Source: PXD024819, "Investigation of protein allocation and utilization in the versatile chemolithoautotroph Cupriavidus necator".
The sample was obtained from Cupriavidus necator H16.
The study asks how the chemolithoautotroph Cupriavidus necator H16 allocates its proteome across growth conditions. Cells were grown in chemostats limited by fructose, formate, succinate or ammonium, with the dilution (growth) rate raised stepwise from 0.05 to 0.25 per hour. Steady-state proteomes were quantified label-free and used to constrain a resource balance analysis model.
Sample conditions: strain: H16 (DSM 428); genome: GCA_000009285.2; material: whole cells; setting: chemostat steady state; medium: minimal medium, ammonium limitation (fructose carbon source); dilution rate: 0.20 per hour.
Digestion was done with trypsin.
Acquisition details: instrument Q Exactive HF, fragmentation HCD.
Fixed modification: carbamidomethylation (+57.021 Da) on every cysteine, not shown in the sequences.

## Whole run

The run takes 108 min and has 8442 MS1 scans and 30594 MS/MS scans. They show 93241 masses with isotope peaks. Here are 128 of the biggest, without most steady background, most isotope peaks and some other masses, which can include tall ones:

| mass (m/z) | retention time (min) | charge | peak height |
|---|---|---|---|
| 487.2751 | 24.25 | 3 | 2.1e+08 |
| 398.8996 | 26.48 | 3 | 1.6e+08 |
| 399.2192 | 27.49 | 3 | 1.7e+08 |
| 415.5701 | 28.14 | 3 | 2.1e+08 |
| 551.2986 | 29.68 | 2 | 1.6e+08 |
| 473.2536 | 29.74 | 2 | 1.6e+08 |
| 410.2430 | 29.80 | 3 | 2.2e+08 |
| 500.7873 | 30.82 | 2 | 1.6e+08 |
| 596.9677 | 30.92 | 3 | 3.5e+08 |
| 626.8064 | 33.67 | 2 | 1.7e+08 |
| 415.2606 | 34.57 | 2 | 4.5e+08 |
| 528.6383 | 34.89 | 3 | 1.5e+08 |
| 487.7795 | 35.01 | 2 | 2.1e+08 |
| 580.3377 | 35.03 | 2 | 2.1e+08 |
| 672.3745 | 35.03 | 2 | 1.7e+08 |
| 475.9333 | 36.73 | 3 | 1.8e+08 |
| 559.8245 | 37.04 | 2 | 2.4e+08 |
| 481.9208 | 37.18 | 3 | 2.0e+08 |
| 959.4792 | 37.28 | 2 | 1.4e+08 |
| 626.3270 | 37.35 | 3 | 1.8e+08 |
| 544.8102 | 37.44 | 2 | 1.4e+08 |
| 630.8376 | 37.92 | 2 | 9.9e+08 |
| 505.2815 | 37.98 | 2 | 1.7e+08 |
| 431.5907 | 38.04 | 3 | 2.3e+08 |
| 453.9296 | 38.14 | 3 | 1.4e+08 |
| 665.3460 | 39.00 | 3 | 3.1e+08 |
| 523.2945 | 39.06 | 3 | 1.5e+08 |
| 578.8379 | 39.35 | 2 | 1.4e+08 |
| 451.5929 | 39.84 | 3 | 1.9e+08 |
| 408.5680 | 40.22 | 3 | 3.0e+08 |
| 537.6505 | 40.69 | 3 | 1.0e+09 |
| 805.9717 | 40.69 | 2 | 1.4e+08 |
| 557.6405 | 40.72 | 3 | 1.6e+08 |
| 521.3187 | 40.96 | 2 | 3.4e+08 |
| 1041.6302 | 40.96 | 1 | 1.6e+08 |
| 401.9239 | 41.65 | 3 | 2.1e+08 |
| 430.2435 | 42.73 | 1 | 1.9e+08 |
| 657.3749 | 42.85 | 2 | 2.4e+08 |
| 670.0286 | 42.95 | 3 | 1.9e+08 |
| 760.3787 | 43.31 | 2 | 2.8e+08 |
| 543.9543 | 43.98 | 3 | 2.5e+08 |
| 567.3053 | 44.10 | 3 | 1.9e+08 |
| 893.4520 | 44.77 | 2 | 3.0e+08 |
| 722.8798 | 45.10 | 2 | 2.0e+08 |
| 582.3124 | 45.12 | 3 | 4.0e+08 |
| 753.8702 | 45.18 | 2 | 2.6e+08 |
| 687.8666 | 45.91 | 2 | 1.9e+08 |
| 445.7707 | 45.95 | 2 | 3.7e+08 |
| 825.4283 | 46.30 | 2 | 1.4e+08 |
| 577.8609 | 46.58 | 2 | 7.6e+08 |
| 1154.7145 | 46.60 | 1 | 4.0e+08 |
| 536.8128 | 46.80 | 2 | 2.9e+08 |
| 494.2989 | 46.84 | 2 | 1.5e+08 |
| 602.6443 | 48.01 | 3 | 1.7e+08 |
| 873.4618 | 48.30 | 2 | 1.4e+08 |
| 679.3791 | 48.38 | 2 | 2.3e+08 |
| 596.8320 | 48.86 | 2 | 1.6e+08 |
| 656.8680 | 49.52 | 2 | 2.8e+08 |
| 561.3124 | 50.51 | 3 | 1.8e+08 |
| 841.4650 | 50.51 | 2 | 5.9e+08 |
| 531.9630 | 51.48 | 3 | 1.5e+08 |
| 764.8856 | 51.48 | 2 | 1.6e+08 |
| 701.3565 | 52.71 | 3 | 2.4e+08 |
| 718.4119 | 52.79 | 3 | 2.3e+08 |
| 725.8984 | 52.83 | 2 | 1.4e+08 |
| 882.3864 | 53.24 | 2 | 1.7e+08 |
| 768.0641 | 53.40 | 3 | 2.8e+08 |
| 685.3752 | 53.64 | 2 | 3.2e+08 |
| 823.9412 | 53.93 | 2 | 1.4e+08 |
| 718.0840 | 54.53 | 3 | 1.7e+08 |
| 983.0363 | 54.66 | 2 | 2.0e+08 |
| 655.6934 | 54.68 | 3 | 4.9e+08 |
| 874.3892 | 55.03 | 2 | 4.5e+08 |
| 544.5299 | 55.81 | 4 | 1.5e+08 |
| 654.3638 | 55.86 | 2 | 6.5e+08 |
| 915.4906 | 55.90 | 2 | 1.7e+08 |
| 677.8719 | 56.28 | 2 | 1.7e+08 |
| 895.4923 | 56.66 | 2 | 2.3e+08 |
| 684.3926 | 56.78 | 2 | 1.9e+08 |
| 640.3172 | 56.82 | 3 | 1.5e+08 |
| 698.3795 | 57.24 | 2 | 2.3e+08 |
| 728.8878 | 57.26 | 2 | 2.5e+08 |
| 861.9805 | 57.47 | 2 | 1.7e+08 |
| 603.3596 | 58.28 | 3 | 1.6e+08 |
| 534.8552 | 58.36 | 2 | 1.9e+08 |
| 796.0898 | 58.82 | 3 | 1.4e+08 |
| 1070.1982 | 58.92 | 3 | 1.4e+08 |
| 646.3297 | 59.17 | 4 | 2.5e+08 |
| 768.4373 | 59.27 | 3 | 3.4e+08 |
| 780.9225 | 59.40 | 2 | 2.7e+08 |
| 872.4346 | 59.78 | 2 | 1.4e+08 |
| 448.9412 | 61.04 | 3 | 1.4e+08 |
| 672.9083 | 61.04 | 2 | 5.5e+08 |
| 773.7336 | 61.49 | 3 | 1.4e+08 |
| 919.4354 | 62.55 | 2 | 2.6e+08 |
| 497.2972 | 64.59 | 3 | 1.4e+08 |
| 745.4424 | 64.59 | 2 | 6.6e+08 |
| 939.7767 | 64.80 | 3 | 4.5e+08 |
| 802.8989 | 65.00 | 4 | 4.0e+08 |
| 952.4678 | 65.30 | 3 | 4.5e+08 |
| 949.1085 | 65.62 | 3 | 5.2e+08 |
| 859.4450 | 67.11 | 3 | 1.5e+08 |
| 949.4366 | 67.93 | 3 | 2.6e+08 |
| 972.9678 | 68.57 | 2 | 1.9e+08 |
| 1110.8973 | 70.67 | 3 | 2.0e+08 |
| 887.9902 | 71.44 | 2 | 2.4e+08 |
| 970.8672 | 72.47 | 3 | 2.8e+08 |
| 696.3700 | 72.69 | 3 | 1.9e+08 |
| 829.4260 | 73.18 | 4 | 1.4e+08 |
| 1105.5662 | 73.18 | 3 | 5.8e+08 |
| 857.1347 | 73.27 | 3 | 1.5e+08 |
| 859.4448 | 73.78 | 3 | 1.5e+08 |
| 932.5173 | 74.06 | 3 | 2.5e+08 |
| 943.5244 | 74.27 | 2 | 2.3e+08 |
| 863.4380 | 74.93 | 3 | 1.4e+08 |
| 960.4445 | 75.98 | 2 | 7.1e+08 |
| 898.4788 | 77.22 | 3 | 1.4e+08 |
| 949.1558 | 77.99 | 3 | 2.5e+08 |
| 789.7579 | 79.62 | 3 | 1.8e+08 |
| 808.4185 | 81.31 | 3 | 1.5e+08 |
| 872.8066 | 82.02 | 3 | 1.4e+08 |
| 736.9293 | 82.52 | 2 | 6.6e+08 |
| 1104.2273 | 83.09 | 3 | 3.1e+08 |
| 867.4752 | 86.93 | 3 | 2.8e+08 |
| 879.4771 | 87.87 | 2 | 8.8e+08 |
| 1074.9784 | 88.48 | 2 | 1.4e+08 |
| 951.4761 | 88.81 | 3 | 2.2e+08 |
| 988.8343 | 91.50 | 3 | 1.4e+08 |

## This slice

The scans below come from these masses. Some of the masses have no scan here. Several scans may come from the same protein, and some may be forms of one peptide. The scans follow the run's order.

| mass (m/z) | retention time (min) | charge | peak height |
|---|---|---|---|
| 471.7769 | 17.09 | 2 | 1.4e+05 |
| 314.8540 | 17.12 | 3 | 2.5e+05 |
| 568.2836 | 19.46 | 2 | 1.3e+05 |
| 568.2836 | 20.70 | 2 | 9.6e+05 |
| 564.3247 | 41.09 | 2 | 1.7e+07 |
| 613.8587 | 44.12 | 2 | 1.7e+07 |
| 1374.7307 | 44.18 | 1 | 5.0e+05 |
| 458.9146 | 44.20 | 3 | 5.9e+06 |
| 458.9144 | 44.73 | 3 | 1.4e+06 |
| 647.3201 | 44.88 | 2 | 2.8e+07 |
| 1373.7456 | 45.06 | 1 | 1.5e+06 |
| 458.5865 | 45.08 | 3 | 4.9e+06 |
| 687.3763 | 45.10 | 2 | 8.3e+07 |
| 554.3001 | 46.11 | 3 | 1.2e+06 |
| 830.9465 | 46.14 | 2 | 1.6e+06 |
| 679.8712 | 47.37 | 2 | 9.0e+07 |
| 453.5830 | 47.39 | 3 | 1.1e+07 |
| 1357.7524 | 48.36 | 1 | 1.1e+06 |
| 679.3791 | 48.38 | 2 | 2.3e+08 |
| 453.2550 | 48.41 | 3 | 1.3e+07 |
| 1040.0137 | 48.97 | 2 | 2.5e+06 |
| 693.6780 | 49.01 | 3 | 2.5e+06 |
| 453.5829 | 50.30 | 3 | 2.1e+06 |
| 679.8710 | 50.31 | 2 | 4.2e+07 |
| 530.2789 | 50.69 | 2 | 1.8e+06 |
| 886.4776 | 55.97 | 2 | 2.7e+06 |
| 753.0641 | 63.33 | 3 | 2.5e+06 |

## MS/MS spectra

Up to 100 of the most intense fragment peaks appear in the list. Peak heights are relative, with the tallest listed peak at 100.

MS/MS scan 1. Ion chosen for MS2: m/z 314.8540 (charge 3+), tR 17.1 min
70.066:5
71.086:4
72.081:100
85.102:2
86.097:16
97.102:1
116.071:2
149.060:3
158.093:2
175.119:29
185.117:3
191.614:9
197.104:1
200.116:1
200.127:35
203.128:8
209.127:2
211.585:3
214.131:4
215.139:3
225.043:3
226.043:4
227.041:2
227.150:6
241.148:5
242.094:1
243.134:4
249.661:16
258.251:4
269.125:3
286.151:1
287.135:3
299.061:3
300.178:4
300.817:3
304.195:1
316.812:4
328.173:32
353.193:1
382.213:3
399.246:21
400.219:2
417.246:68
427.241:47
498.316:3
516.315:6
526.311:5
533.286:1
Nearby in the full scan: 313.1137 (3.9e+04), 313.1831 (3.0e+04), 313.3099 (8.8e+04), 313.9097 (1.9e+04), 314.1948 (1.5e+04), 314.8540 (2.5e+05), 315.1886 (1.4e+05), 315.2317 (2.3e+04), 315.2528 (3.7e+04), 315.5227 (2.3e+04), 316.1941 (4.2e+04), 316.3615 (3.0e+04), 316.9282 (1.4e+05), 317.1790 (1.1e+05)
Best match: GRNVVLER
Confidence: 0.99
Protein: Chaperonin GroEL (groEL, Q0KDR7)
Marked peaks:
* 175.12 = y1
* 417.25 = y3
* 209.13 = y3++
* 516.32 = y4
* 214.13 = b2
* 328.17 = b3
* 427.24 = b4
* 526.31 = b5
* 158.09 = y1-NH3
* 286.15 = y2-H2O
* 287.14 = y2-NH3
* 400.22 = y3-NH3
* 197.10 = b2-NH3
* 300.18 = a3
* 399.25 = a4
* 498.32 = a5
* 215.14 = internal-LE-CO
* 243.13 = internal-LE
* 72.08 = immonium V
* 86.10 = immonium L/I

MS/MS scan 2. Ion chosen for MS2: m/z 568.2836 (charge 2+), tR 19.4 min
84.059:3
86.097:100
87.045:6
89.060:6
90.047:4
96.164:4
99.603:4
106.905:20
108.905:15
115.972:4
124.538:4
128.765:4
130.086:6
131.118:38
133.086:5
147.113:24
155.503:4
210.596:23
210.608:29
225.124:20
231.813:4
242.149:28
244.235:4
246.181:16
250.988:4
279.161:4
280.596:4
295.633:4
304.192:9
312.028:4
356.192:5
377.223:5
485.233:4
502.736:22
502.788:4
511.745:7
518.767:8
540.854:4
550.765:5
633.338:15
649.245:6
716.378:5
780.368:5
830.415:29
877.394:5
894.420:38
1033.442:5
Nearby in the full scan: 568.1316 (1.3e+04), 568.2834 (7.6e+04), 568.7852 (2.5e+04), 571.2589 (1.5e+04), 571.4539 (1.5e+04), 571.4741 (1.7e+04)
Best match: LQNM[+15.9949]GAQMVK
Confidence: 0.99
Protein: Chaperonin GroEL (groEL, Q0KDR7)
Marked peaks:
* 147.11 = y1
* 246.18 = y2
* 377.22 = y3
* 633.34 = y6
* 780.37 = y7
* 894.42 = y8
* 511.75 = y9++
* 242.15 = b2
* 356.19 = b3
* 130.09 = y1-NH3
* 716.38 = y7-CH4SO
* 830.42 = y8-CH4SO
* 877.39 = y8-NH3
* 225.12 = b2-NH3
* 86.10 = immonium L/I

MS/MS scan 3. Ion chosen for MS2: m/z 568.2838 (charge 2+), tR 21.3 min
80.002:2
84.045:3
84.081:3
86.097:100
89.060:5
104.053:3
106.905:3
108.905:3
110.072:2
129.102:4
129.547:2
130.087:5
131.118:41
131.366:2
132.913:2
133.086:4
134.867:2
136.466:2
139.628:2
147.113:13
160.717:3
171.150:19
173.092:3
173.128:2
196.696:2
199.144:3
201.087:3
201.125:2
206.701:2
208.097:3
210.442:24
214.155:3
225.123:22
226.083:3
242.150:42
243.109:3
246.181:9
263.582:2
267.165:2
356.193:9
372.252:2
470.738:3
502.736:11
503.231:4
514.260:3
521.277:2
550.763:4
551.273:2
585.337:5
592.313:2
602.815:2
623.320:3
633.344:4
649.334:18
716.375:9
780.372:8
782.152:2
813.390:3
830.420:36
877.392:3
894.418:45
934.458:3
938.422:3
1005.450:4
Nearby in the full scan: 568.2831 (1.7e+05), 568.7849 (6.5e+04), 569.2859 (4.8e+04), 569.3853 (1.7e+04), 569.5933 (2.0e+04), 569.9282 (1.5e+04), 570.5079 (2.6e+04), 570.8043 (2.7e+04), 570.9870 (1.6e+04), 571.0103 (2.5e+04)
The same precursor as scan 2, but 2 min later. A modification may sit on another residue here, which would move the fragments between the two sites. The peaks in common include that scan's b2, b3, y1, y2, y7 and y8.
Best match: LQNMGAQM[+15.9949]VK
Confidence: 0.99
Protein: Chaperonin GroEL (groEL, Q0KDR7)
Marked peaks:
* 147.11 = y1
* 246.18 = y2
* 521.28 = y4
* 592.31 = y5
* 649.33 = y6
* 780.37 = y7
* 894.42 = y8
* 242.15 = b2
* 356.19 = b3
* 129.10 = y1-H2O
* 130.09 = y1-NH3
* 585.34 = y6-CH4SO
* 716.38 = y7-CH4SO
* 830.42 = y8-CH4SO
* 877.39 = y8-NH3
* 1005.45 = y9-NH3
* 503.23 = y9-NH3++
* 225.12 = b2-NH3
* 214.16 = a2
* 243.11 = internal-QN
* 84.05 = immonium Q-NH3
* 84.08 = immonium K-NH3
* 86.10 = immonium L/I
* 104.05 = immonium M

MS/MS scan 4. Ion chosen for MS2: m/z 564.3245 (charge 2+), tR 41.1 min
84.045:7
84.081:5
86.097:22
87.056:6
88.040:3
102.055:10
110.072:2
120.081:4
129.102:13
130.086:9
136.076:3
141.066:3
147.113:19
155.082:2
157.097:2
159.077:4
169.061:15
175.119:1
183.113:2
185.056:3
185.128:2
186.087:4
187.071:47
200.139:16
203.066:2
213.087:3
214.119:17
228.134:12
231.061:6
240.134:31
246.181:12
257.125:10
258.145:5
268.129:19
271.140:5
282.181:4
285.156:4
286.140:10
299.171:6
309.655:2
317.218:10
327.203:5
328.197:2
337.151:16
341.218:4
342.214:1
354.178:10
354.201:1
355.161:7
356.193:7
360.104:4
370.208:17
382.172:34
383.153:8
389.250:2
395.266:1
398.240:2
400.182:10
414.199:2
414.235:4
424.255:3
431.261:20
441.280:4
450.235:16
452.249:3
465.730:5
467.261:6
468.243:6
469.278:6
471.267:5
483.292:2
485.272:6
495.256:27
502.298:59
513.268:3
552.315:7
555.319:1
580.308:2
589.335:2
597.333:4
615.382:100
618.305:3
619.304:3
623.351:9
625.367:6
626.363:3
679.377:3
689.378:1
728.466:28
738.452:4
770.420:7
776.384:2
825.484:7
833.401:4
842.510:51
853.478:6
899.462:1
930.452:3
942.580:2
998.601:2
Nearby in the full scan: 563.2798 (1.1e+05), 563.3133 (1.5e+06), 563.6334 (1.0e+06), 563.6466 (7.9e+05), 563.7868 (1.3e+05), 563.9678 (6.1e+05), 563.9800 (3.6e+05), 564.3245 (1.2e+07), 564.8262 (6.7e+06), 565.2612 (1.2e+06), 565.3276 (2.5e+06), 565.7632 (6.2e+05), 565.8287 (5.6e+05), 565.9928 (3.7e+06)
Best match: EGVNILANAVK
Confidence: 0.99
Protein: Chaperonin GroEL (groEL, Q0KDR7)
Marked peaks:
* 147.11 = y1
* 246.18 = y2
* 317.22 = y3
* 431.26 = y4
* 502.30 = y5
* 615.38 = y6
* 728.47 = y7
* 842.51 = y8
* 998.60 = y10
* 187.07 = b2
* 286.14 = b3
* 400.18 = b4
* 513.27 = b5
* 129.10 = y1-H2O
* 130.09 = y1-NH3
* 414.24 = y4-NH3
* 485.27 = y5-NH3
* 825.48 = y8-NH3
* 169.06 = b2-H2O
* 268.13 = b3-H2O
* 382.17 = b4-H2O
* 383.15 = b4-NH3
* 495.26 = b5-H2O
* 679.38 = b7-H2O
* 102.06 = a1
* 159.08 = a2
* 258.15 = a3
* 555.32 = precursor-H2O++
* 157.10 = internal-GV
* 185.13 = internal-LA
* 186.09 = internal-AN
* 200.14 = internal-NI-CO
* 214.12 = internal-VN
* 228.13 = internal-NI
* 257.13 = internal-ANA
* 271.14 = internal-GVN
* 285.16 = internal-NAV
* 299.17 = internal-LAN
* 327.20 = internal-VNI
* 341.22 = internal-NIL
* 356.19 = internal-ANAV
* 370.21 = internal-LANA
* 84.05 = immonium E-H2O
* 84.08 = immonium K-NH3
* 86.10 = immonium L/I
* 87.06 = immonium N

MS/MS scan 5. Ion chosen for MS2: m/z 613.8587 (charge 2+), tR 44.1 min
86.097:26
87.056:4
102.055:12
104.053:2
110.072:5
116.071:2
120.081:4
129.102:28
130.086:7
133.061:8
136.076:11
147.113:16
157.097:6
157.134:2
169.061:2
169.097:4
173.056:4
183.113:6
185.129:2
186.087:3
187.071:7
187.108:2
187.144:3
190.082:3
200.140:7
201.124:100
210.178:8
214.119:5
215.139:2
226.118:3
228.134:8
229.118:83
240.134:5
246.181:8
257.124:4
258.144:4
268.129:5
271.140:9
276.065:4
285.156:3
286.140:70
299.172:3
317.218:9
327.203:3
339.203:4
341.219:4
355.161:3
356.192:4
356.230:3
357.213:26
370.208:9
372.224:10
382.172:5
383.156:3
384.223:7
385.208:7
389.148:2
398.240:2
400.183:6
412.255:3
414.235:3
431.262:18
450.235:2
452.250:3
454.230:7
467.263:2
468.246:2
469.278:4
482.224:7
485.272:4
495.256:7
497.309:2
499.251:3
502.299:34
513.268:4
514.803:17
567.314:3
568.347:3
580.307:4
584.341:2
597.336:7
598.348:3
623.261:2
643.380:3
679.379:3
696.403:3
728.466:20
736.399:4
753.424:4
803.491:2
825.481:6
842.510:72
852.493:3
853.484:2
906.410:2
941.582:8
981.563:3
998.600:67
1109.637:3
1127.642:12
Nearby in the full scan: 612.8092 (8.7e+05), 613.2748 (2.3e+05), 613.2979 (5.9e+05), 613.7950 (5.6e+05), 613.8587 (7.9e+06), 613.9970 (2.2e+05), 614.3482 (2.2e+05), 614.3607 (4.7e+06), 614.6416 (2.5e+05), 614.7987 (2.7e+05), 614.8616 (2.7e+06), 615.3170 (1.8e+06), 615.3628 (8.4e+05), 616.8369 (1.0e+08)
Against scan 4, this peptide measures about 99.07 Da heavier. Recurring here: that scan's y1, y2, y3, y4, y5, y7, y8 and y10. Moved by the same mass: that scan's b2 to 286.14 (b3 here), b3 to 385.21 (b4 here), b4 to 499.25 (b5 here).
Best match: VEGVNILANAVK
Confidence: 0.99
Protein: Chaperonin GroEL (groEL, Q0KDR7)
Marked peaks:
* 147.11 = y1
* 246.18 = y2
* 317.22 = y3
* 431.26 = y4
* 502.30 = y5
* 728.47 = y7
* 842.51 = y8
* 941.58 = y9
* 998.60 = y10
* 1127.64 = y11
* 229.12 = b2
* 286.14 = b3
* 385.21 = b4
* 499.25 = b5
* 129.10 = y1-H2O
* 130.09 = y1-NH3
* 414.24 = y4-NH3
* 485.27 = y5-NH3
* 825.48 = y8-NH3
* 1109.64 = y11-H2O
* 268.13 = b3-H2O
* 482.22 = b5-NH3
* 201.12 = a2
* 258.14 = a3
* 357.21 = a4
* 157.10 = internal-GV
* 157.13 = internal-LA-CO
* 169.06 = internal-EG-H2O
* 185.13 = internal-LA
* 186.09 = internal-AN
* 187.07 = internal-EG
* 200.14 = internal-NI-CO
* 214.12 = internal-VN
* 228.13 = internal-NI
* 257.12 = internal-ANA
* 271.14 = internal-GVN
* 285.16 = internal-NAV
* 299.17 = internal-LAN
* 327.20 = internal-VNI
* 341.22 = internal-NIL
* 356.19 = internal-ANAV
* 370.21 = internal-LANA
* 384.22 = internal-GVNI
* 400.18 = internal-EGVN
* 412.26 = internal-NILA
* 86.10 = immonium L/I
* 87.06 = immonium N
* 102.06 = immonium E

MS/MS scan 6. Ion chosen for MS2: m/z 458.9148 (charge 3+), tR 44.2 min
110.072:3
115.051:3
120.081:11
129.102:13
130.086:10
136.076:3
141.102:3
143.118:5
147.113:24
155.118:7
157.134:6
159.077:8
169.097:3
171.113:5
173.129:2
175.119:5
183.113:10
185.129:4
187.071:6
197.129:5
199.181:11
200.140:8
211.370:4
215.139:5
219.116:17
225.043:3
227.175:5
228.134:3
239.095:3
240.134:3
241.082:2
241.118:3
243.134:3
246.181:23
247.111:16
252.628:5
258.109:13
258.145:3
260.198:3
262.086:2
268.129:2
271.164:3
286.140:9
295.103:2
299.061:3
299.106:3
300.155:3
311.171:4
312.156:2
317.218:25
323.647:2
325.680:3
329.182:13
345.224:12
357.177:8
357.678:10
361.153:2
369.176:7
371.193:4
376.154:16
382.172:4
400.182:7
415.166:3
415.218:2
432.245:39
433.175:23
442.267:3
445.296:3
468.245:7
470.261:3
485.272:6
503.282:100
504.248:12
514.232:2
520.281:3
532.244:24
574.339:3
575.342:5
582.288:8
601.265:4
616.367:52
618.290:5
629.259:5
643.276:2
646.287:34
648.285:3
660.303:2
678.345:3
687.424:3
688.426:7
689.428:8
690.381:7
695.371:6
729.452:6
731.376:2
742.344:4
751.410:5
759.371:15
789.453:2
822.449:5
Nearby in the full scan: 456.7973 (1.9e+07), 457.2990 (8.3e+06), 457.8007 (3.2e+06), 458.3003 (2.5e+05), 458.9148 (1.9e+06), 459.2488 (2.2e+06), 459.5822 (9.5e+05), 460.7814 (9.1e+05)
Against scan 5, the neutral mass is about 148.02 Da heavier. Shared peaks include that scan's y1, y2 and y3.
Best match: M[+15.9949]VEGVNILAN[+0.9840]AVK
Confidence: 0.99
Protein: Chaperonin GroEL (groEL, Q0KDR7)
Marked peaks:
* 147.11 = y1
* 246.18 = y2
* 317.22 = y3
* 432.25 = y4
* 503.28 = y5
* 616.37 = y6
* 729.45 = y7
* 247.11 = b2
* 376.15 = b3
* 433.18 = b4
* 532.24 = b5
* 646.29 = b6
* 759.37 = b7
* 129.10 = y1-H2O
* 130.09 = y1-NH3
* 415.22 = y4-NH3
* 183.11 = b2-CH4SO
* 312.16 = b3-CH4SO
* 369.18 = b4-CH4SO
* 415.17 = b4-H2O
* 468.25 = b5-CH4SO
* 514.23 = b5-H2O
* 582.29 = b6-CH4SO
* 629.26 = b6-NH3
* 695.37 = b7-CH4SO
* 742.34 = b7-NH3
* 219.12 = a2
* 504.25 = a5
* 618.29 = a6
* 731.38 = a7
* 143.12 = internal-AV-CO
* 157.13 = internal-LA-CO
* 159.08 = internal-EG-CO
* 171.11 = internal-AV
* 185.13 = internal-LA
* 187.07 = internal-EG
* 199.18 = internal-IL-CO
* 200.14 = internal-NI-CO
* 227.18 = internal-IL
* 228.13 = internal-NI
* 258.11 = internal-AN[+0.9840]A
* 268.13 = internal-VEG-H2O
* 286.14 = internal-VEG
* 300.16 = internal-LAN[+0.9840]
* 357.18 = internal-AN[+0.9840]AV
* 371.19 = internal-LAN[+0.9840]A
* 400.18 = internal-EGVN

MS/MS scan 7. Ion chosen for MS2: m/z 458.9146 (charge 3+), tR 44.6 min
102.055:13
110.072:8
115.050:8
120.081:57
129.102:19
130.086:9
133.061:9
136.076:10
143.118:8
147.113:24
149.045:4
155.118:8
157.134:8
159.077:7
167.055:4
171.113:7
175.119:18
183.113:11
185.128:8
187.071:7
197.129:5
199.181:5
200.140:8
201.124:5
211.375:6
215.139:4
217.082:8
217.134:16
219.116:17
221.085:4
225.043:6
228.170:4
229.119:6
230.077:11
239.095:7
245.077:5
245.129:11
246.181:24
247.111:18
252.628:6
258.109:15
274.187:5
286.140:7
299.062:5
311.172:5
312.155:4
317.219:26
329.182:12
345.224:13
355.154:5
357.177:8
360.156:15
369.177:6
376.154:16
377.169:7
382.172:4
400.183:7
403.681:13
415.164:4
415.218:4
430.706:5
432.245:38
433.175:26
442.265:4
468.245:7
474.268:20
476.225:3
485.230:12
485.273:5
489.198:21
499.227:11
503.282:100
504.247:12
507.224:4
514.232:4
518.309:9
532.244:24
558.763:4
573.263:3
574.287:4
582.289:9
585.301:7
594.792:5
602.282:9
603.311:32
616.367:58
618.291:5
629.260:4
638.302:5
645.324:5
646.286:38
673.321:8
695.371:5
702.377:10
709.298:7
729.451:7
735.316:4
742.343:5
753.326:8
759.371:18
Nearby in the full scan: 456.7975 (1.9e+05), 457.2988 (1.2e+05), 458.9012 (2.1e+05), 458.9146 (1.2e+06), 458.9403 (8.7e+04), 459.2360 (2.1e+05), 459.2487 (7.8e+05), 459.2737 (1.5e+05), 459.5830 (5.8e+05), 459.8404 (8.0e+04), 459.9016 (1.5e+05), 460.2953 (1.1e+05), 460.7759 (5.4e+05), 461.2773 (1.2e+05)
The same precursor as scan 6 and at about the same time. The peaks in common include that scan's b7, y1, y2, y3, y4, y5, y6 and y7.
Best match: M[+15.9949]VEGVNILAN[+0.9840]AVK
Confidence: 0.99
Protein: Chaperonin GroEL (groEL, Q0KDR7)
Marked peaks:
* 147.11 = y1
* 246.18 = y2
* 317.22 = y3
* 432.25 = y4
* 503.28 = y5
* 616.37 = y6
* 729.45 = y7
* 247.11 = b2
* 376.15 = b3
* 433.18 = b4
* 532.24 = b5
* 646.29 = b6
* 759.37 = b7
* 129.10 = y1-H2O
* 130.09 = y1-NH3
* 228.17 = y2-H2O
* 415.22 = y4-NH3
* 183.11 = b2-CH4SO
* 312.16 = b3-CH4SO
* 369.18 = b4-CH4SO
* 415.16 = b4-H2O
* 468.25 = b5-CH4SO
* 514.23 = b5-H2O
* 582.29 = b6-CH4SO
* 629.26 = b6-NH3
* 695.37 = b7-CH4SO
* 742.34 = b7-NH3
* 219.12 = a2
* 504.25 = a5
* 618.29 = a6
* 258.11 = internal-AN[+0.9840]A
* 286.14 = internal-VEG
* 357.18 = internal-AN[+0.9840]AV
* 400.18 = internal-EGVN
* 102.06 = immonium E

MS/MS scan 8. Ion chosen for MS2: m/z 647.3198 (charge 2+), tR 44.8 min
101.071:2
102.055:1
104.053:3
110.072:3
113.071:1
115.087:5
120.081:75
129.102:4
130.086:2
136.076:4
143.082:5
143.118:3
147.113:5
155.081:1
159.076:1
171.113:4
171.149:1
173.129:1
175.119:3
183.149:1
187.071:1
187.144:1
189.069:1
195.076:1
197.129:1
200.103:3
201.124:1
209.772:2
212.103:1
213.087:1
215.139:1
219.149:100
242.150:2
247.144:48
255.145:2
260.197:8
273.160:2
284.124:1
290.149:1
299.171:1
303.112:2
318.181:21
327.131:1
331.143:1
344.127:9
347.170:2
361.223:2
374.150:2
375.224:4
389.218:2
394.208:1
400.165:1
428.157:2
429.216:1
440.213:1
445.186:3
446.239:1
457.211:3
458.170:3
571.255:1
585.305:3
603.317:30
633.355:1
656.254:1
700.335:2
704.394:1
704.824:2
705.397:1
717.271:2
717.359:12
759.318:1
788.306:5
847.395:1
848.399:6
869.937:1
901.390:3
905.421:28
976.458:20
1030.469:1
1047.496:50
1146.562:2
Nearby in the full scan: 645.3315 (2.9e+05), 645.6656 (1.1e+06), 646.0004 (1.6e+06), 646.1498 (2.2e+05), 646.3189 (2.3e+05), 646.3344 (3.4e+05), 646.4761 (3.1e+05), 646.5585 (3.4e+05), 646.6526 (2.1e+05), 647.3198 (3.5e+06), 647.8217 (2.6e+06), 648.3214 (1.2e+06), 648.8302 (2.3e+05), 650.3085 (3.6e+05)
Best match: FVAAGMNPMDLK
Confidence: 0.99
Protein: Chaperonin GroEL (groEL, Q0KDR7)
Marked peaks:
* 147.11 = y1
* 260.20 = y2
* 375.22 = y3
* 603.32 = y5
* 717.36 = y6
* 848.40 = y7
* 905.42 = y8
* 976.46 = y9
* 1047.50 = y10
* 1146.56 = y11
* 247.14 = b2
* 318.18 = b3
* 389.22 = b4
* 446.24 = b5
* 129.10 = y1-H2O
* 130.09 = y1-NH3
* 585.31 = y5-H2O
* 700.34 = y6-NH3
* 1030.47 = y10-NH3
* 219.15 = a2
* 361.22 = a4
* 115.09 = internal-AA-CO
* 143.08 = internal-AA
* 143.12 = internal-VA-CO
* 171.11 = internal-VA
* 189.07 = internal-GM
* 200.10 = internal-AAG
* 212.10 = internal-NP
* 242.15 = internal-VAA
* 299.17 = internal-VAAG
* 303.11 = internal-GMN
* 331.14 = internal-AAGM
* 344.13 = internal-PMD
* 374.15 = internal-AGMN
* 400.17 = internal-GMNP
* 457.21 = internal-PMDL
* 458.17 = internal-NPMD
* 104.05 = immonium M
* 120.08 = immonium F

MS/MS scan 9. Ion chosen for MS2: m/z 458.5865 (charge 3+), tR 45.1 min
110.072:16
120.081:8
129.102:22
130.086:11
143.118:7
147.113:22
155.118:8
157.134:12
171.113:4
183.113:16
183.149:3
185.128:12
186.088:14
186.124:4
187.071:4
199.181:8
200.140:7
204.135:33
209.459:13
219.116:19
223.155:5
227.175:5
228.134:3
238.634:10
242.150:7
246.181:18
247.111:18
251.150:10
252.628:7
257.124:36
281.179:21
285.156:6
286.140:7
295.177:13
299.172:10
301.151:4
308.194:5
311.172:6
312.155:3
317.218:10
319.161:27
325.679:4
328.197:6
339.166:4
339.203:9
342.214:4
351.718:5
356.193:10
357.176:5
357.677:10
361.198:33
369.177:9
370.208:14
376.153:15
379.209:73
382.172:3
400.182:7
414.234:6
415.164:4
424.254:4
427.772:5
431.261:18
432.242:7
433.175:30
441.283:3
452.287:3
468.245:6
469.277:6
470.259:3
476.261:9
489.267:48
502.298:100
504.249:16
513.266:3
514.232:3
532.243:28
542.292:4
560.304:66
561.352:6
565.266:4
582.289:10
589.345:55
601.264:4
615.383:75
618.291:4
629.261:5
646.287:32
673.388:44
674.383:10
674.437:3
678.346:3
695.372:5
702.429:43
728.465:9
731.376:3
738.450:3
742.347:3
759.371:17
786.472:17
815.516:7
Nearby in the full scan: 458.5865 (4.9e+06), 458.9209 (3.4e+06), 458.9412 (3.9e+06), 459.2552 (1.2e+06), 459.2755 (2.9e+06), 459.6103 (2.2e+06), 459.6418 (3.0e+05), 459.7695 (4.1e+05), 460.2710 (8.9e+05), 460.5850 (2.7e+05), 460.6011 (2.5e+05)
Compared with scan 7, this peptide measures about 0.98 Da lighter. Shared peaks include that scan's b3, b4, b5, b6, b7, y1, y2 and y3. Shifted by that mass: that scan's y4 to 431.26, y5 to 502.30, y6 to 615.38, y7 to 728.47.
Best match: M[+15.9949]VEGVNILANAVK
Confidence: 0.99
Protein: Chaperonin GroEL (groEL, Q0KDR7)
Marked peaks:
* 147.11 = y1
* 246.18 = y2
* 317.22 = y3
* 431.26 = y4
* 502.30 = y5
* 615.38 = y6
* 308.19 = y6++
* 728.47 = y7
* 247.11 = b2
* 376.15 = b3
* 433.18 = b4
* 532.24 = b5
* 646.29 = b6
* 759.37 = b7
* 129.10 = y1-H2O
* 130.09 = y1-NH3
* 414.23 = y4-NH3
* 183.11 = b2-CH4SO
* 312.16 = b3-CH4SO
* 369.18 = b4-CH4SO
* 415.16 = b4-H2O
* 468.25 = b5-CH4SO
* 514.23 = b5-H2O
* 582.29 = b6-CH4SO
* 629.26 = b6-NH3
* 695.37 = b7-CH4SO
* 742.35 = b7-NH3
* 219.12 = a2
* 504.25 = a5
* 618.29 = a6
* 731.38 = a7
* 257.12 = internal-ANA
* 285.16 = internal-NAV
* 286.14 = internal-VEG
* 299.17 = internal-LAN
* 356.19 = internal-ANAV
* 370.21 = internal-LANA
* 400.18 = internal-EGVN
Apparently also in the isolation window: HIQPLILAGLDGK (3+, m/z 458.94): y2 204.14, b2 251.15, y3 319.16, b3 379.21, b4 476.26, y5 489.27, y6 560.30, b5 589.35, y7 673.39, b6 702.43, y8 786.47, b7 815.52

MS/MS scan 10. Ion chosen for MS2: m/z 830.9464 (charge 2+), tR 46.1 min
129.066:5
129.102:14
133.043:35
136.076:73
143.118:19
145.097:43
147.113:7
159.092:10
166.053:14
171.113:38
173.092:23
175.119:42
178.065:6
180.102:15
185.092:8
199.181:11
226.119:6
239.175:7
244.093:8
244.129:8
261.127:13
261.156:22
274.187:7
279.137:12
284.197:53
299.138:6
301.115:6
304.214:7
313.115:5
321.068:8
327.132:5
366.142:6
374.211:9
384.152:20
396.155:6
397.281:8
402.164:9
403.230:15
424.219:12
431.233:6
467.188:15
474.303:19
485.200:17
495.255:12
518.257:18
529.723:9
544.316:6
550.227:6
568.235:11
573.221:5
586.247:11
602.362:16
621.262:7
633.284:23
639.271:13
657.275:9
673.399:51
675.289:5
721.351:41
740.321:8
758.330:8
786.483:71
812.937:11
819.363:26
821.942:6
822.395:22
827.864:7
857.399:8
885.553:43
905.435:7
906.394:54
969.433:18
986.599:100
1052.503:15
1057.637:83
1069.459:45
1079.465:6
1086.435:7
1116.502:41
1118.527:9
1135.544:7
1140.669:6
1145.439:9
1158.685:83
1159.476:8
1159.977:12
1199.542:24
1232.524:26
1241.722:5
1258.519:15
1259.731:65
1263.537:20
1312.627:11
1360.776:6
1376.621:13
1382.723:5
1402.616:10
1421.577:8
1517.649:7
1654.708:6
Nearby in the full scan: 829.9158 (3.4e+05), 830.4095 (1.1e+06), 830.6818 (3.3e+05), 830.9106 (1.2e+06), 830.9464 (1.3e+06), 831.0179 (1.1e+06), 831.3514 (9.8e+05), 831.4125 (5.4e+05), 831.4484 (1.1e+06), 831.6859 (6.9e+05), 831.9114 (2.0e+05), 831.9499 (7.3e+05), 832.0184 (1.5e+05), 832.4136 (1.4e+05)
Best match: AGDGTTTATVLAQSIVR
Confidence: 0.99
Protein: Chaperonin GroEL (groEL, Q0KDR7)
Marked peaks:
* 175.12 = y1
* 274.19 = y2
* 474.30 = y4
* 602.36 = y5
* 673.40 = y6
* 786.48 = y7
* 885.55 = y8
* 986.60 = y9
* 1057.64 = y10
* 1158.69 = y11
* 1259.73 = y12
* 1360.78 = y13
* 129.07 = b2
* 244.09 = b3
* 301.12 = b4
* 402.16 = b5
* 675.29 = b8
* 1140.67 = y11-H2O
* 1241.72 = y12-H2O
* 384.15 = b5-H2O
* 485.20 = b6-H2O
* 586.25 = b7-H2O
* 758.33 = b9-H2O
* 857.40 = b10-H2O
* 821.94 = precursor-H2O++
* 284.20 = internal-VLA

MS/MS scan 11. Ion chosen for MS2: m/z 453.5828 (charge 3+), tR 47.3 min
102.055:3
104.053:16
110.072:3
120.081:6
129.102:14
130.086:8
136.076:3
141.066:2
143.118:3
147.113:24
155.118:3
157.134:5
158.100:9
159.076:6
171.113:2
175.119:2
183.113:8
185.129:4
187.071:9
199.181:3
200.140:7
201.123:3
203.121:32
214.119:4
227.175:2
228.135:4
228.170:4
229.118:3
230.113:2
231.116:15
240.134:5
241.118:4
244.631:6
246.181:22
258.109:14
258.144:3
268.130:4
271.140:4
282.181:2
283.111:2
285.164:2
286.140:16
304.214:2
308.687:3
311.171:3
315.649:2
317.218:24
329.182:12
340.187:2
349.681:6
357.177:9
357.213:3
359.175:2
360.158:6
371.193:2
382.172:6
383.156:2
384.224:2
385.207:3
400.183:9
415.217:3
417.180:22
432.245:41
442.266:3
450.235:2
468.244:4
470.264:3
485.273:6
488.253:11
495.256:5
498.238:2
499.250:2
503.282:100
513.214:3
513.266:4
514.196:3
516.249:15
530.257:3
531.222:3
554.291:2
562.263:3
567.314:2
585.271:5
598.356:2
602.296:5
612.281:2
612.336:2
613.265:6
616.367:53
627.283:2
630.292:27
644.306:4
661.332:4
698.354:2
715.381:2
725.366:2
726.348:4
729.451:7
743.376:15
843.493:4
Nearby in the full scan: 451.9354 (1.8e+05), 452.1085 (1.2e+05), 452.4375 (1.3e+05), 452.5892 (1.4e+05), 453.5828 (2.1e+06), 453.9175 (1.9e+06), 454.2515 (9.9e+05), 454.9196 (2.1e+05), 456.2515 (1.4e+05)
Against scan 7, the neutral mass is about 16.00 Da lighter. The peaks in common include scan 7's y1, y2, y3, y4, y5, y6 and y7. Moved by the same mass: that scan's b2 to 231.12, b3 to 360.16, b4 to 417.18, b5 to 516.25, b6 to 630.29.
Best match: MVEGVNILAN[+0.9840]AVK
Confidence: 0.99
Protein: Chaperonin GroEL (groEL, Q0KDR7)
Marked peaks:
* 147.11 = y1
* 246.18 = y2
* 317.22 = y3
* 432.25 = y4
* 503.28 = y5
* 616.37 = y6
* 308.69 = y6++
* 729.45 = y7
* 843.49 = y8
* 231.12 = b2
* 360.16 = b3
* 417.18 = b4
* 516.25 = b5
* 630.29 = b6
* 743.38 = b7
* 129.10 = y1-H2O
* 130.09 = y1-NH3
* 228.17 = y2-H2O
* 415.22 = y4-NH3
* 498.24 = b5-H2O
* 612.28 = b6-H2O
* 613.27 = b6-NH3
* 725.37 = b7-H2O
* 726.35 = b7-NH3
* 203.12 = a2
* 488.25 = a5
* 602.30 = a6
* 715.38 = a7
* 143.12 = internal-AV-CO
* 157.13 = internal-LA-CO
* 159.08 = internal-EG-CO
* 171.11 = internal-AV
* 185.13 = internal-LA
* 187.07 = internal-EG
* 199.18 = internal-IL-CO
* 200.14 = internal-NI-CO
* 201.12 = internal-VE-CO
* 214.12 = internal-VN
* 227.18 = internal-IL
* 228.14 = internal-NI
* 229.12 = internal-VE
* 258.11 = internal-AN[+0.9840]A
* 268.13 = internal-VEG-H2O
* 271.14 = internal-GVN
* 286.14 = internal-VEG
* 357.18 = internal-AN[+0.9840]AV
* 371.19 = internal-LAN[+0.9840]A
* 384.22 = internal-GVNI
* 385.21 = internal-VEGV
* 400.18 = internal-EGVN
* 102.06 = immonium E
* 104.05 = immonium M

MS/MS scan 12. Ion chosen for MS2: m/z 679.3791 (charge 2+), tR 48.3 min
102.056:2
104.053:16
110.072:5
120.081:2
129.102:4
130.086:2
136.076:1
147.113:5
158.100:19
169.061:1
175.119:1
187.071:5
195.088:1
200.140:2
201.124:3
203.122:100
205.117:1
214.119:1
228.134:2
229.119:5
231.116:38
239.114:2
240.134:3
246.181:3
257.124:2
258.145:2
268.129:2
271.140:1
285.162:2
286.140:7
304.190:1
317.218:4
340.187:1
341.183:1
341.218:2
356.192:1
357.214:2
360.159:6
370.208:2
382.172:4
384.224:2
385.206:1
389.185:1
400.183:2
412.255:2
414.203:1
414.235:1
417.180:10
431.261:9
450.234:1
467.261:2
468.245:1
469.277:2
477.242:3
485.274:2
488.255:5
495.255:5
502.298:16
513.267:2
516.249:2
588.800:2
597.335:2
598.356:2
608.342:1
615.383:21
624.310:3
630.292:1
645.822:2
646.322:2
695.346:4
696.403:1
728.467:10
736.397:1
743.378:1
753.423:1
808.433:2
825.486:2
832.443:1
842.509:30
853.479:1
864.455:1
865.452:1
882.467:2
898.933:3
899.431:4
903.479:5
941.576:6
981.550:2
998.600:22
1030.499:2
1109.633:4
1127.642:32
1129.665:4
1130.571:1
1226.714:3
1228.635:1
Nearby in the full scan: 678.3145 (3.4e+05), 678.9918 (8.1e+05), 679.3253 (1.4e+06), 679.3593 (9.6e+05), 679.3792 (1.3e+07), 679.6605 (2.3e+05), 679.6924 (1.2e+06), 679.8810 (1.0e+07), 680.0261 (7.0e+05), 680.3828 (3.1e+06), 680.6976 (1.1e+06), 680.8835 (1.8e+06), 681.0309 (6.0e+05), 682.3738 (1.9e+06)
Against scan 11, the neutral mass is about 0.98 Da lighter. The peaks in common include that scan's b3, b4, b5, b6, b7, y1, y2 and y3. Shifted by that mass: that scan's y4 to 431.26, y5 to 502.30, y6 to 615.38, y7 to 728.47, y8 to 842.51.
Best match: MVEGVNILANAVK
Confidence: 0.99
Protein: Chaperonin GroEL (groEL, Q0KDR7)
Marked peaks:
* 147.11 = y1
* 246.18 = y2
* 317.22 = y3
* 431.26 = y4
* 502.30 = y5
* 615.38 = y6
* 728.47 = y7
* 842.51 = y8
* 941.58 = y9
* 998.60 = y10
* 1127.64 = y11
* 1226.71 = y12
* 231.12 = b2
* 360.16 = b3
* 417.18 = b4
* 516.25 = b5
* 630.29 = b6
* 743.38 = b7
* 129.10 = y1-H2O
* 130.09 = y1-NH3
* 414.24 = y4-NH3
* 485.27 = y5-NH3
* 598.36 = y6-NH3
* 825.49 = y8-NH3
* 1109.63 = y11-H2O
* 203.12 = a2
* 389.19 = a4
* 488.26 = a5
* 169.06 = internal-EG-H2O
* 187.07 = internal-EG
* 200.14 = internal-NI-CO
* 201.12 = internal-VE-CO
* 214.12 = internal-VN
* 228.13 = internal-NI
* 229.12 = internal-VE
* 257.12 = internal-ANA
* 268.13 = internal-VEG-H2O
* 271.14 = internal-GVN
* 286.14 = internal-VEG
* 341.22 = internal-NIL
* 356.19 = internal-ANAV
* 370.21 = internal-LANA
* 384.22 = internal-GVNI
* 385.21 = internal-VEGV
* 400.18 = internal-EGVN
* 412.26 = internal-NILA
* 102.06 = immonium E
* 104.05 = immonium M

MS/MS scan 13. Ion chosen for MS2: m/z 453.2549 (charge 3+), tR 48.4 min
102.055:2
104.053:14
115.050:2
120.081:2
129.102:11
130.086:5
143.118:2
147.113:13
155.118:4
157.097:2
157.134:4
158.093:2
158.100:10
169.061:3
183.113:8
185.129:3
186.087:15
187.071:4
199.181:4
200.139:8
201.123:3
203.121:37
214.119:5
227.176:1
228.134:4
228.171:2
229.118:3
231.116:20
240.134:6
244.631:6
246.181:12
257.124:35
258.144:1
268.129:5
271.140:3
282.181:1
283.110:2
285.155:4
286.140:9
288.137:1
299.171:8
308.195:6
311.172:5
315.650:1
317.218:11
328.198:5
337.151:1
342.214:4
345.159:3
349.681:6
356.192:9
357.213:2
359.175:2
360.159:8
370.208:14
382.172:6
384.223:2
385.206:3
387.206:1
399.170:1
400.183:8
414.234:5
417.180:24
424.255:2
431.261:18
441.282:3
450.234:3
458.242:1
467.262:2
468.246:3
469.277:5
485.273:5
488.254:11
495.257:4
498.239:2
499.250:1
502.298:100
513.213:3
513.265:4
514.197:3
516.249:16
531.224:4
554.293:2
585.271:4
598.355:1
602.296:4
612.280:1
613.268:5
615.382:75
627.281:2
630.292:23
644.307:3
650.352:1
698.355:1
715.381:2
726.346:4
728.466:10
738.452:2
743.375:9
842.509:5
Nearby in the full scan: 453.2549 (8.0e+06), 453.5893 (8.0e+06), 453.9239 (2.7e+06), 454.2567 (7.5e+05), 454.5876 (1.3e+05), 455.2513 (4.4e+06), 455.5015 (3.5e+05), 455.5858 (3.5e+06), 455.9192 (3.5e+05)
Same neutral mass as scan 12, in a different charge state and at about the same time. Recurring here: that scan's y1, y2, y3, y4, y5, y6, y7 and y8.
Best match: MVEGVNILANAVK
Confidence: 0.99
Protein: Chaperonin GroEL (groEL, Q0KDR7)
Marked peaks:
* 147.11 = y1
* 246.18 = y2
* 317.22 = y3
* 431.26 = y4
* 502.30 = y5
* 615.38 = y6
* 308.20 = y6++
* 728.47 = y7
* 842.51 = y8
* 231.12 = b2
* 360.16 = b3
* 417.18 = b4
* 516.25 = b5
* 630.29 = b6
* 743.38 = b7
* 129.10 = y1-H2O
* 130.09 = y1-NH3
* 228.17 = y2-H2O
* 414.23 = y4-NH3
* 485.27 = y5-NH3
* 598.36 = y6-NH3
* 399.17 = b4-H2O
* 498.24 = b5-H2O
* 612.28 = b6-H2O
* 613.27 = b6-NH3
* 726.35 = b7-NH3
* 203.12 = a2
* 488.25 = a5
* 602.30 = a6
* 715.38 = a7
* 157.10 = internal-GV
* 157.13 = internal-LA-CO
* 158.09 = internal-AN-CO
* 169.06 = internal-EG-H2O
* 185.13 = internal-LA
* 186.09 = internal-AN
* 187.07 = internal-EG
* 199.18 = internal-IL-CO
* 200.14 = internal-NI-CO
* 201.12 = internal-VE-CO
* 214.12 = internal-VN
* 227.18 = internal-IL
* 228.13 = internal-NI
* 229.12 = internal-VE
* 257.12 = internal-ANA
* 268.13 = internal-VEG-H2O
* 271.14 = internal-GVN
* 285.16 = internal-NAV
* 286.14 = internal-VEG
* 299.17 = internal-LAN
* 356.19 = internal-ANAV
* 370.21 = internal-LANA
* 384.22 = internal-GVNI
* 385.21 = internal-VEGV
* 400.18 = internal-EGVN
* 102.06 = immonium E
* 104.05 = immonium M

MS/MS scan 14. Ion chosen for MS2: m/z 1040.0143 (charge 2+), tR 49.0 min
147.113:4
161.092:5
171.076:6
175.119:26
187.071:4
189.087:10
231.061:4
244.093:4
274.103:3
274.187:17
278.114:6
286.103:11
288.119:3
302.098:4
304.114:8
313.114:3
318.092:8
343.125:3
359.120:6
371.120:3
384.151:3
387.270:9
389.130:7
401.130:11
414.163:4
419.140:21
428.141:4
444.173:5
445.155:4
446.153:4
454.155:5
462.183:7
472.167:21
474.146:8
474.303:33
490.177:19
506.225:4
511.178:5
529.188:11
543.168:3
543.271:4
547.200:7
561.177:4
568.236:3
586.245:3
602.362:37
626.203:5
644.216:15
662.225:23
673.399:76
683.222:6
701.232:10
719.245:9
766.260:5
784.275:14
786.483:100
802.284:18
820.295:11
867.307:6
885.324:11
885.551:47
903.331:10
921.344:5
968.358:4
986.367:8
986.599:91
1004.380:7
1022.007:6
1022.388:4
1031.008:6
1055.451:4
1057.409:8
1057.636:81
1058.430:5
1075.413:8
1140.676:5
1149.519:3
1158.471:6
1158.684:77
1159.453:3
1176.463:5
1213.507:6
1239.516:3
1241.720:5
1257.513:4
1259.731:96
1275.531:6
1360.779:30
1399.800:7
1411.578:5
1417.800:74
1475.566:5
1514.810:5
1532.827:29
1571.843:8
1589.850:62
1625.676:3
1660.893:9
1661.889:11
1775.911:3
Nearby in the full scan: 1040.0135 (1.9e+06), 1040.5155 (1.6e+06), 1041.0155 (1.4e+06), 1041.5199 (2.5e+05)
Relative to scan 10, this peptide measures about 418.14 Da heavier. Recurring here: scan 10's y6, y7, y8, y9, y10, y11, y12 and y13. Moved by the same mass: scan 10's b2 to 547.20 (b6 here), b3 to 662.23 (b7 here), b4 to 719.25 (b8 here), b5 to 820.30 (b9 here).
Best match: TSDN[+0.9840]AGDGTTTATVLAQSIVR
Confidence: 0.99
Protein: Chaperonin GroEL (groEL, Q0KDR7)
Marked peaks:
* 175.12 = y1
* 274.19 = y2
* 387.27 = y3
* 474.30 = y4
* 602.36 = y5
* 673.40 = y6
* 786.48 = y7
* 885.55 = y8
* 986.60 = y9
* 1057.64 = y10
* 1158.68 = y11
* 1259.73 = y12
* 1360.78 = y13
* 1417.80 = y14
* 1532.83 = y15
* 1589.85 = y16
* 1660.89 = y17
* 1775.91 = y18
* 189.09 = b2
* 304.11 = b3
* 419.14 = b4
* 490.18 = b5
* 547.20 = b6
* 662.23 = b7
* 719.25 = b8
* 820.30 = b9
* 921.34 = b10
* 1022.39 = b11
* 1140.68 = y11-H2O
* 1241.72 = y12-H2O
* 1399.80 = y14-H2O
* 1514.81 = y15-H2O
* 1571.84 = y16-H2O
* 171.08 = b2-H2O
* 286.10 = b3-H2O
* 401.13 = b4-H2O
* 472.17 = b5-H2O
* 529.19 = b6-H2O
* 644.22 = b7-H2O
* 701.23 = b8-H2O
* 802.28 = b9-H2O
* 903.33 = b10-H2O
* 1004.38 = b11-H2O
* 1075.41 = b12-H2O
* 1176.46 = b13-H2O
* 1275.53 = b14-H2O
* 161.09 = a2
* 462.18 = a5
* 1031.01 = precursor-H2O++
* 187.07 = internal-N[+0.9840]A
* 231.06 = internal-DN[+0.9840]
* 244.09 = internal-N[+0.9840]AG
* 274.10 = internal-DGT
* 302.10 = internal-DN[+0.9840]A
* 318.09 = internal-SDN[+0.9840]
* 359.12 = internal-DN[+0.9840]AG
* 389.13 = internal-SDN[+0.9840]A
* 1661.89 = y17 iso1

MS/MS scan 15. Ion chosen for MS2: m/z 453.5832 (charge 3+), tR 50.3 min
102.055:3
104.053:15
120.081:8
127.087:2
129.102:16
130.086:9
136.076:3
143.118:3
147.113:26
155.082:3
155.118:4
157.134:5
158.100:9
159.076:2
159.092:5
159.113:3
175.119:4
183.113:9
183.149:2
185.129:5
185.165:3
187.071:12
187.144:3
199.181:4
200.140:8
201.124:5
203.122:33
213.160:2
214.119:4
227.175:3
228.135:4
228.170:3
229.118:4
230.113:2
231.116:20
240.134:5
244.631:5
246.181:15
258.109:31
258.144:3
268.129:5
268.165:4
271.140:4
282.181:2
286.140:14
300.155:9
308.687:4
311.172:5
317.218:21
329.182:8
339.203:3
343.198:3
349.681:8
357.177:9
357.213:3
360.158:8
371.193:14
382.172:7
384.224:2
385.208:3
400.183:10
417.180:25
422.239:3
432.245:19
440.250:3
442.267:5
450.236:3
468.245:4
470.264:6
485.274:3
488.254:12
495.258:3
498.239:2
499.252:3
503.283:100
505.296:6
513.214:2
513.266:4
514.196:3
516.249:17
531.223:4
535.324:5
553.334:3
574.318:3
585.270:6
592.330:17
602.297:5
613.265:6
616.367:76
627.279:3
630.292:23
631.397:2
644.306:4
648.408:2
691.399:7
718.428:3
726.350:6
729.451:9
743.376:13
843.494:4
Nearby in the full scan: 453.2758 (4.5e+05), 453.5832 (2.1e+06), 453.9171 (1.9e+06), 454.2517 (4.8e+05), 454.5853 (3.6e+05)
The same precursor as scan 11, but 3 min later. The peaks in common include that scan's y2, y3, y4, y5, y6, y6++, y7 and y8.
Best match: MVEGVNILAN[+0.9840]AVK
Confidence: 0.99
Protein: Chaperonin GroEL (groEL, Q0KDR7)
Marked peaks:
* 147.11 = y1
* 246.18 = y2
* 317.22 = y3
* 159.11 = y3++
* 432.25 = y4
* 503.28 = y5
* 616.37 = y6
* 308.69 = y6++
* 729.45 = y7
* 843.49 = y8
* 231.12 = b2
* 360.16 = b3
* 417.18 = b4
* 516.25 = b5
* 630.29 = b6
* 743.38 = b7
* 129.10 = y1-H2O
* 130.09 = y1-NH3
* 228.17 = y2-H2O
* 498.24 = b5-H2O
* 613.27 = b6-NH3
* 726.35 = b7-NH3
* 203.12 = a2
* 488.25 = a5
* 602.30 = a6
* 157.13 = internal-LA-CO
* 159.08 = internal-EG-CO
* 185.13 = internal-LA
* 187.07 = internal-EG
* 199.18 = internal-IL-CO
* 200.14 = internal-NI-CO
* 201.12 = internal-VE-CO
* 214.12 = internal-VN
* 227.18 = internal-IL
* 228.14 = internal-NI
* 229.12 = internal-VE
* 258.11 = internal-AN[+0.9840]A
* 268.13 = internal-VEG-H2O
* 271.14 = internal-GVN
* 286.14 = internal-VEG
* 300.16 = internal-LAN[+0.9840]
* 357.18 = internal-AN[+0.9840]AV
* 371.19 = internal-LAN[+0.9840]A
* 384.22 = internal-GVNI
* 385.21 = internal-VEGV
* 400.18 = internal-EGVN
* 102.06 = immonium E
* 104.05 = immonium M

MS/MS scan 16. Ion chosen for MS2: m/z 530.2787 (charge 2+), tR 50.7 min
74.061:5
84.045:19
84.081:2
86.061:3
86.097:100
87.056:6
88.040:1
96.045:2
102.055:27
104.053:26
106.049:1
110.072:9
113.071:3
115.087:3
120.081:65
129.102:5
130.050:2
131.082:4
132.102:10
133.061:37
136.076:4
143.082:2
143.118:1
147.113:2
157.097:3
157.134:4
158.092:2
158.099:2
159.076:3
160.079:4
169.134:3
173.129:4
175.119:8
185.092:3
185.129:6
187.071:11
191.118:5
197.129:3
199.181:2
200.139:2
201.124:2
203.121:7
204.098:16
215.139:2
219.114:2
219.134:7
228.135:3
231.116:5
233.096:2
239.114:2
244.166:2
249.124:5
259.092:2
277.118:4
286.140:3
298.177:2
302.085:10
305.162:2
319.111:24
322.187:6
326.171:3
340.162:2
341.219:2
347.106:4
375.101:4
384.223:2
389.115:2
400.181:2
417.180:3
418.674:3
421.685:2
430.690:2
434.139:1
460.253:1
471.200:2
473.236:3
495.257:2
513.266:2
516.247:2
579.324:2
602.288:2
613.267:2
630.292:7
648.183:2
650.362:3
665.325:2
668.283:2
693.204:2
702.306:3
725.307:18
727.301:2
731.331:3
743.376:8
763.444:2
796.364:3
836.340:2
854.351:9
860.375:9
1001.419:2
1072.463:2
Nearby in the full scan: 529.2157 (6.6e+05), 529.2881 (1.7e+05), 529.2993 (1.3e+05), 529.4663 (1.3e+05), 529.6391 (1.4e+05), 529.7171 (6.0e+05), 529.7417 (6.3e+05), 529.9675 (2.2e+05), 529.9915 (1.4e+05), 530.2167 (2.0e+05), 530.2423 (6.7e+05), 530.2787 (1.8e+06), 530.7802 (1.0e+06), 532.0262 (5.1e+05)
Against scan 13, the neutral mass is about 298.20 Da lighter. Shared peaks include scan 13's b2, b4, b5, b6 and b7. Shifted by that mass: scan 13's y4 to 133.06 (y1 here), y5 to 204.10 (y2 here).
Best match: MVEGVNILAN
Confidence: 0.99
Protein: Chaperonin GroEL (groEL, Q0KDR7)
Marked peaks:
* 133.06 = y1
* 204.10 = y2
* 231.12 = b2
* 417.18 = b4
* 516.25 = b5
* 630.29 = b6
* 743.38 = b7
* 187.07 = y2-NH3
* 613.27 = b6-NH3
* 203.12 = a2
* 286.14 = internal-VEG
* 341.22 = internal-NIL
* 384.22 = internal-GVNI
* 400.18 = internal-EGVN
* 84.05 = immonium E-H2O
* 86.10 = immonium L/I
* 87.06 = immonium N
* 102.06 = immonium E
* 104.05 = immonium M

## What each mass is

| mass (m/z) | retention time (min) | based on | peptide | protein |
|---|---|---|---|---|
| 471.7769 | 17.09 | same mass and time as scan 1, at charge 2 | GRNVVLER | groEL |
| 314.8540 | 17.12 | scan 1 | GRNVVLER | groEL |
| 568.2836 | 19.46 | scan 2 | LQNM[+15.9949]GAQMVK | groEL |
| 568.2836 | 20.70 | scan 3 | LQNMGAQM[+15.9949]VK | groEL |
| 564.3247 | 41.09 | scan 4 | EGVNILANAVK | groEL |
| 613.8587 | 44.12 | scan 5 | VEGVNILANAVK | groEL |
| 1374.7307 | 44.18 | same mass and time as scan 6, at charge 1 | M[+15.9949]VEGVNILAN[+0.9840]AVK | groEL |
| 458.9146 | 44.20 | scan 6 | M[+15.9949]VEGVNILAN[+0.9840]AVK | groEL |
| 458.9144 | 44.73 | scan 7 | M[+15.9949]VEGVNILAN[+0.9840]AVK | groEL |
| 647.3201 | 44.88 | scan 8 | FVAAGMNPMDLK | groEL |
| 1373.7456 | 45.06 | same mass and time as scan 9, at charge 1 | M[+15.9949]VEGVNILANAVK | groEL |
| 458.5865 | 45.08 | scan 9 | M[+15.9949]VEGVNILANAVK | groEL |
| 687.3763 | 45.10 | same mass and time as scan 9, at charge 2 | M[+15.9949]VEGVNILANAVK | groEL |
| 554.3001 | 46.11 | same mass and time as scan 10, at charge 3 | AGDGTTTATVLAQSIVR | groEL |
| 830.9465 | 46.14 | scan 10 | AGDGTTTATVLAQSIVR | groEL |
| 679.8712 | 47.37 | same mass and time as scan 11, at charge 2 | MVEGVNILAN[+0.9840]AVK | groEL |
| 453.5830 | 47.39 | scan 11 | MVEGVNILAN[+0.9840]AVK | groEL |
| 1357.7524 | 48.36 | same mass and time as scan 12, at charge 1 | MVEGVNILANAVK | groEL |
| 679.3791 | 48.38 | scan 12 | MVEGVNILANAVK | groEL |
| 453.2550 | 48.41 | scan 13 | MVEGVNILANAVK | groEL |
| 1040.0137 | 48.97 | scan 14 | TSDN[+0.9840]AGDGTTTATVLAQSIVR | groEL |
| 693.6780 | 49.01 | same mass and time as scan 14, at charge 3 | TSDN[+0.9840]AGDGTTTATVLAQSIVR | groEL |
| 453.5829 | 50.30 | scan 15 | MVEGVNILAN[+0.9840]AVK | groEL |
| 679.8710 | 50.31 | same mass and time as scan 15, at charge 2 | MVEGVNILAN[+0.9840]AVK | groEL |
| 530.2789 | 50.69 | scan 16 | MVEGVNILAN | groEL |
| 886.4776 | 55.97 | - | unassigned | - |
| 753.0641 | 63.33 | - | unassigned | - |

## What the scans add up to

- Scans 1, 2, 3, 4, 5, 6, 7, 8, 9, 10, 11, 12, 13, 14, 15 and 16: 9 peptides of Chaperonin GroEL (groEL, Q0KDR7). These scans cover residues 16-28, 35-42, 66-75, 81-101 and 106-117 of its 547 residues.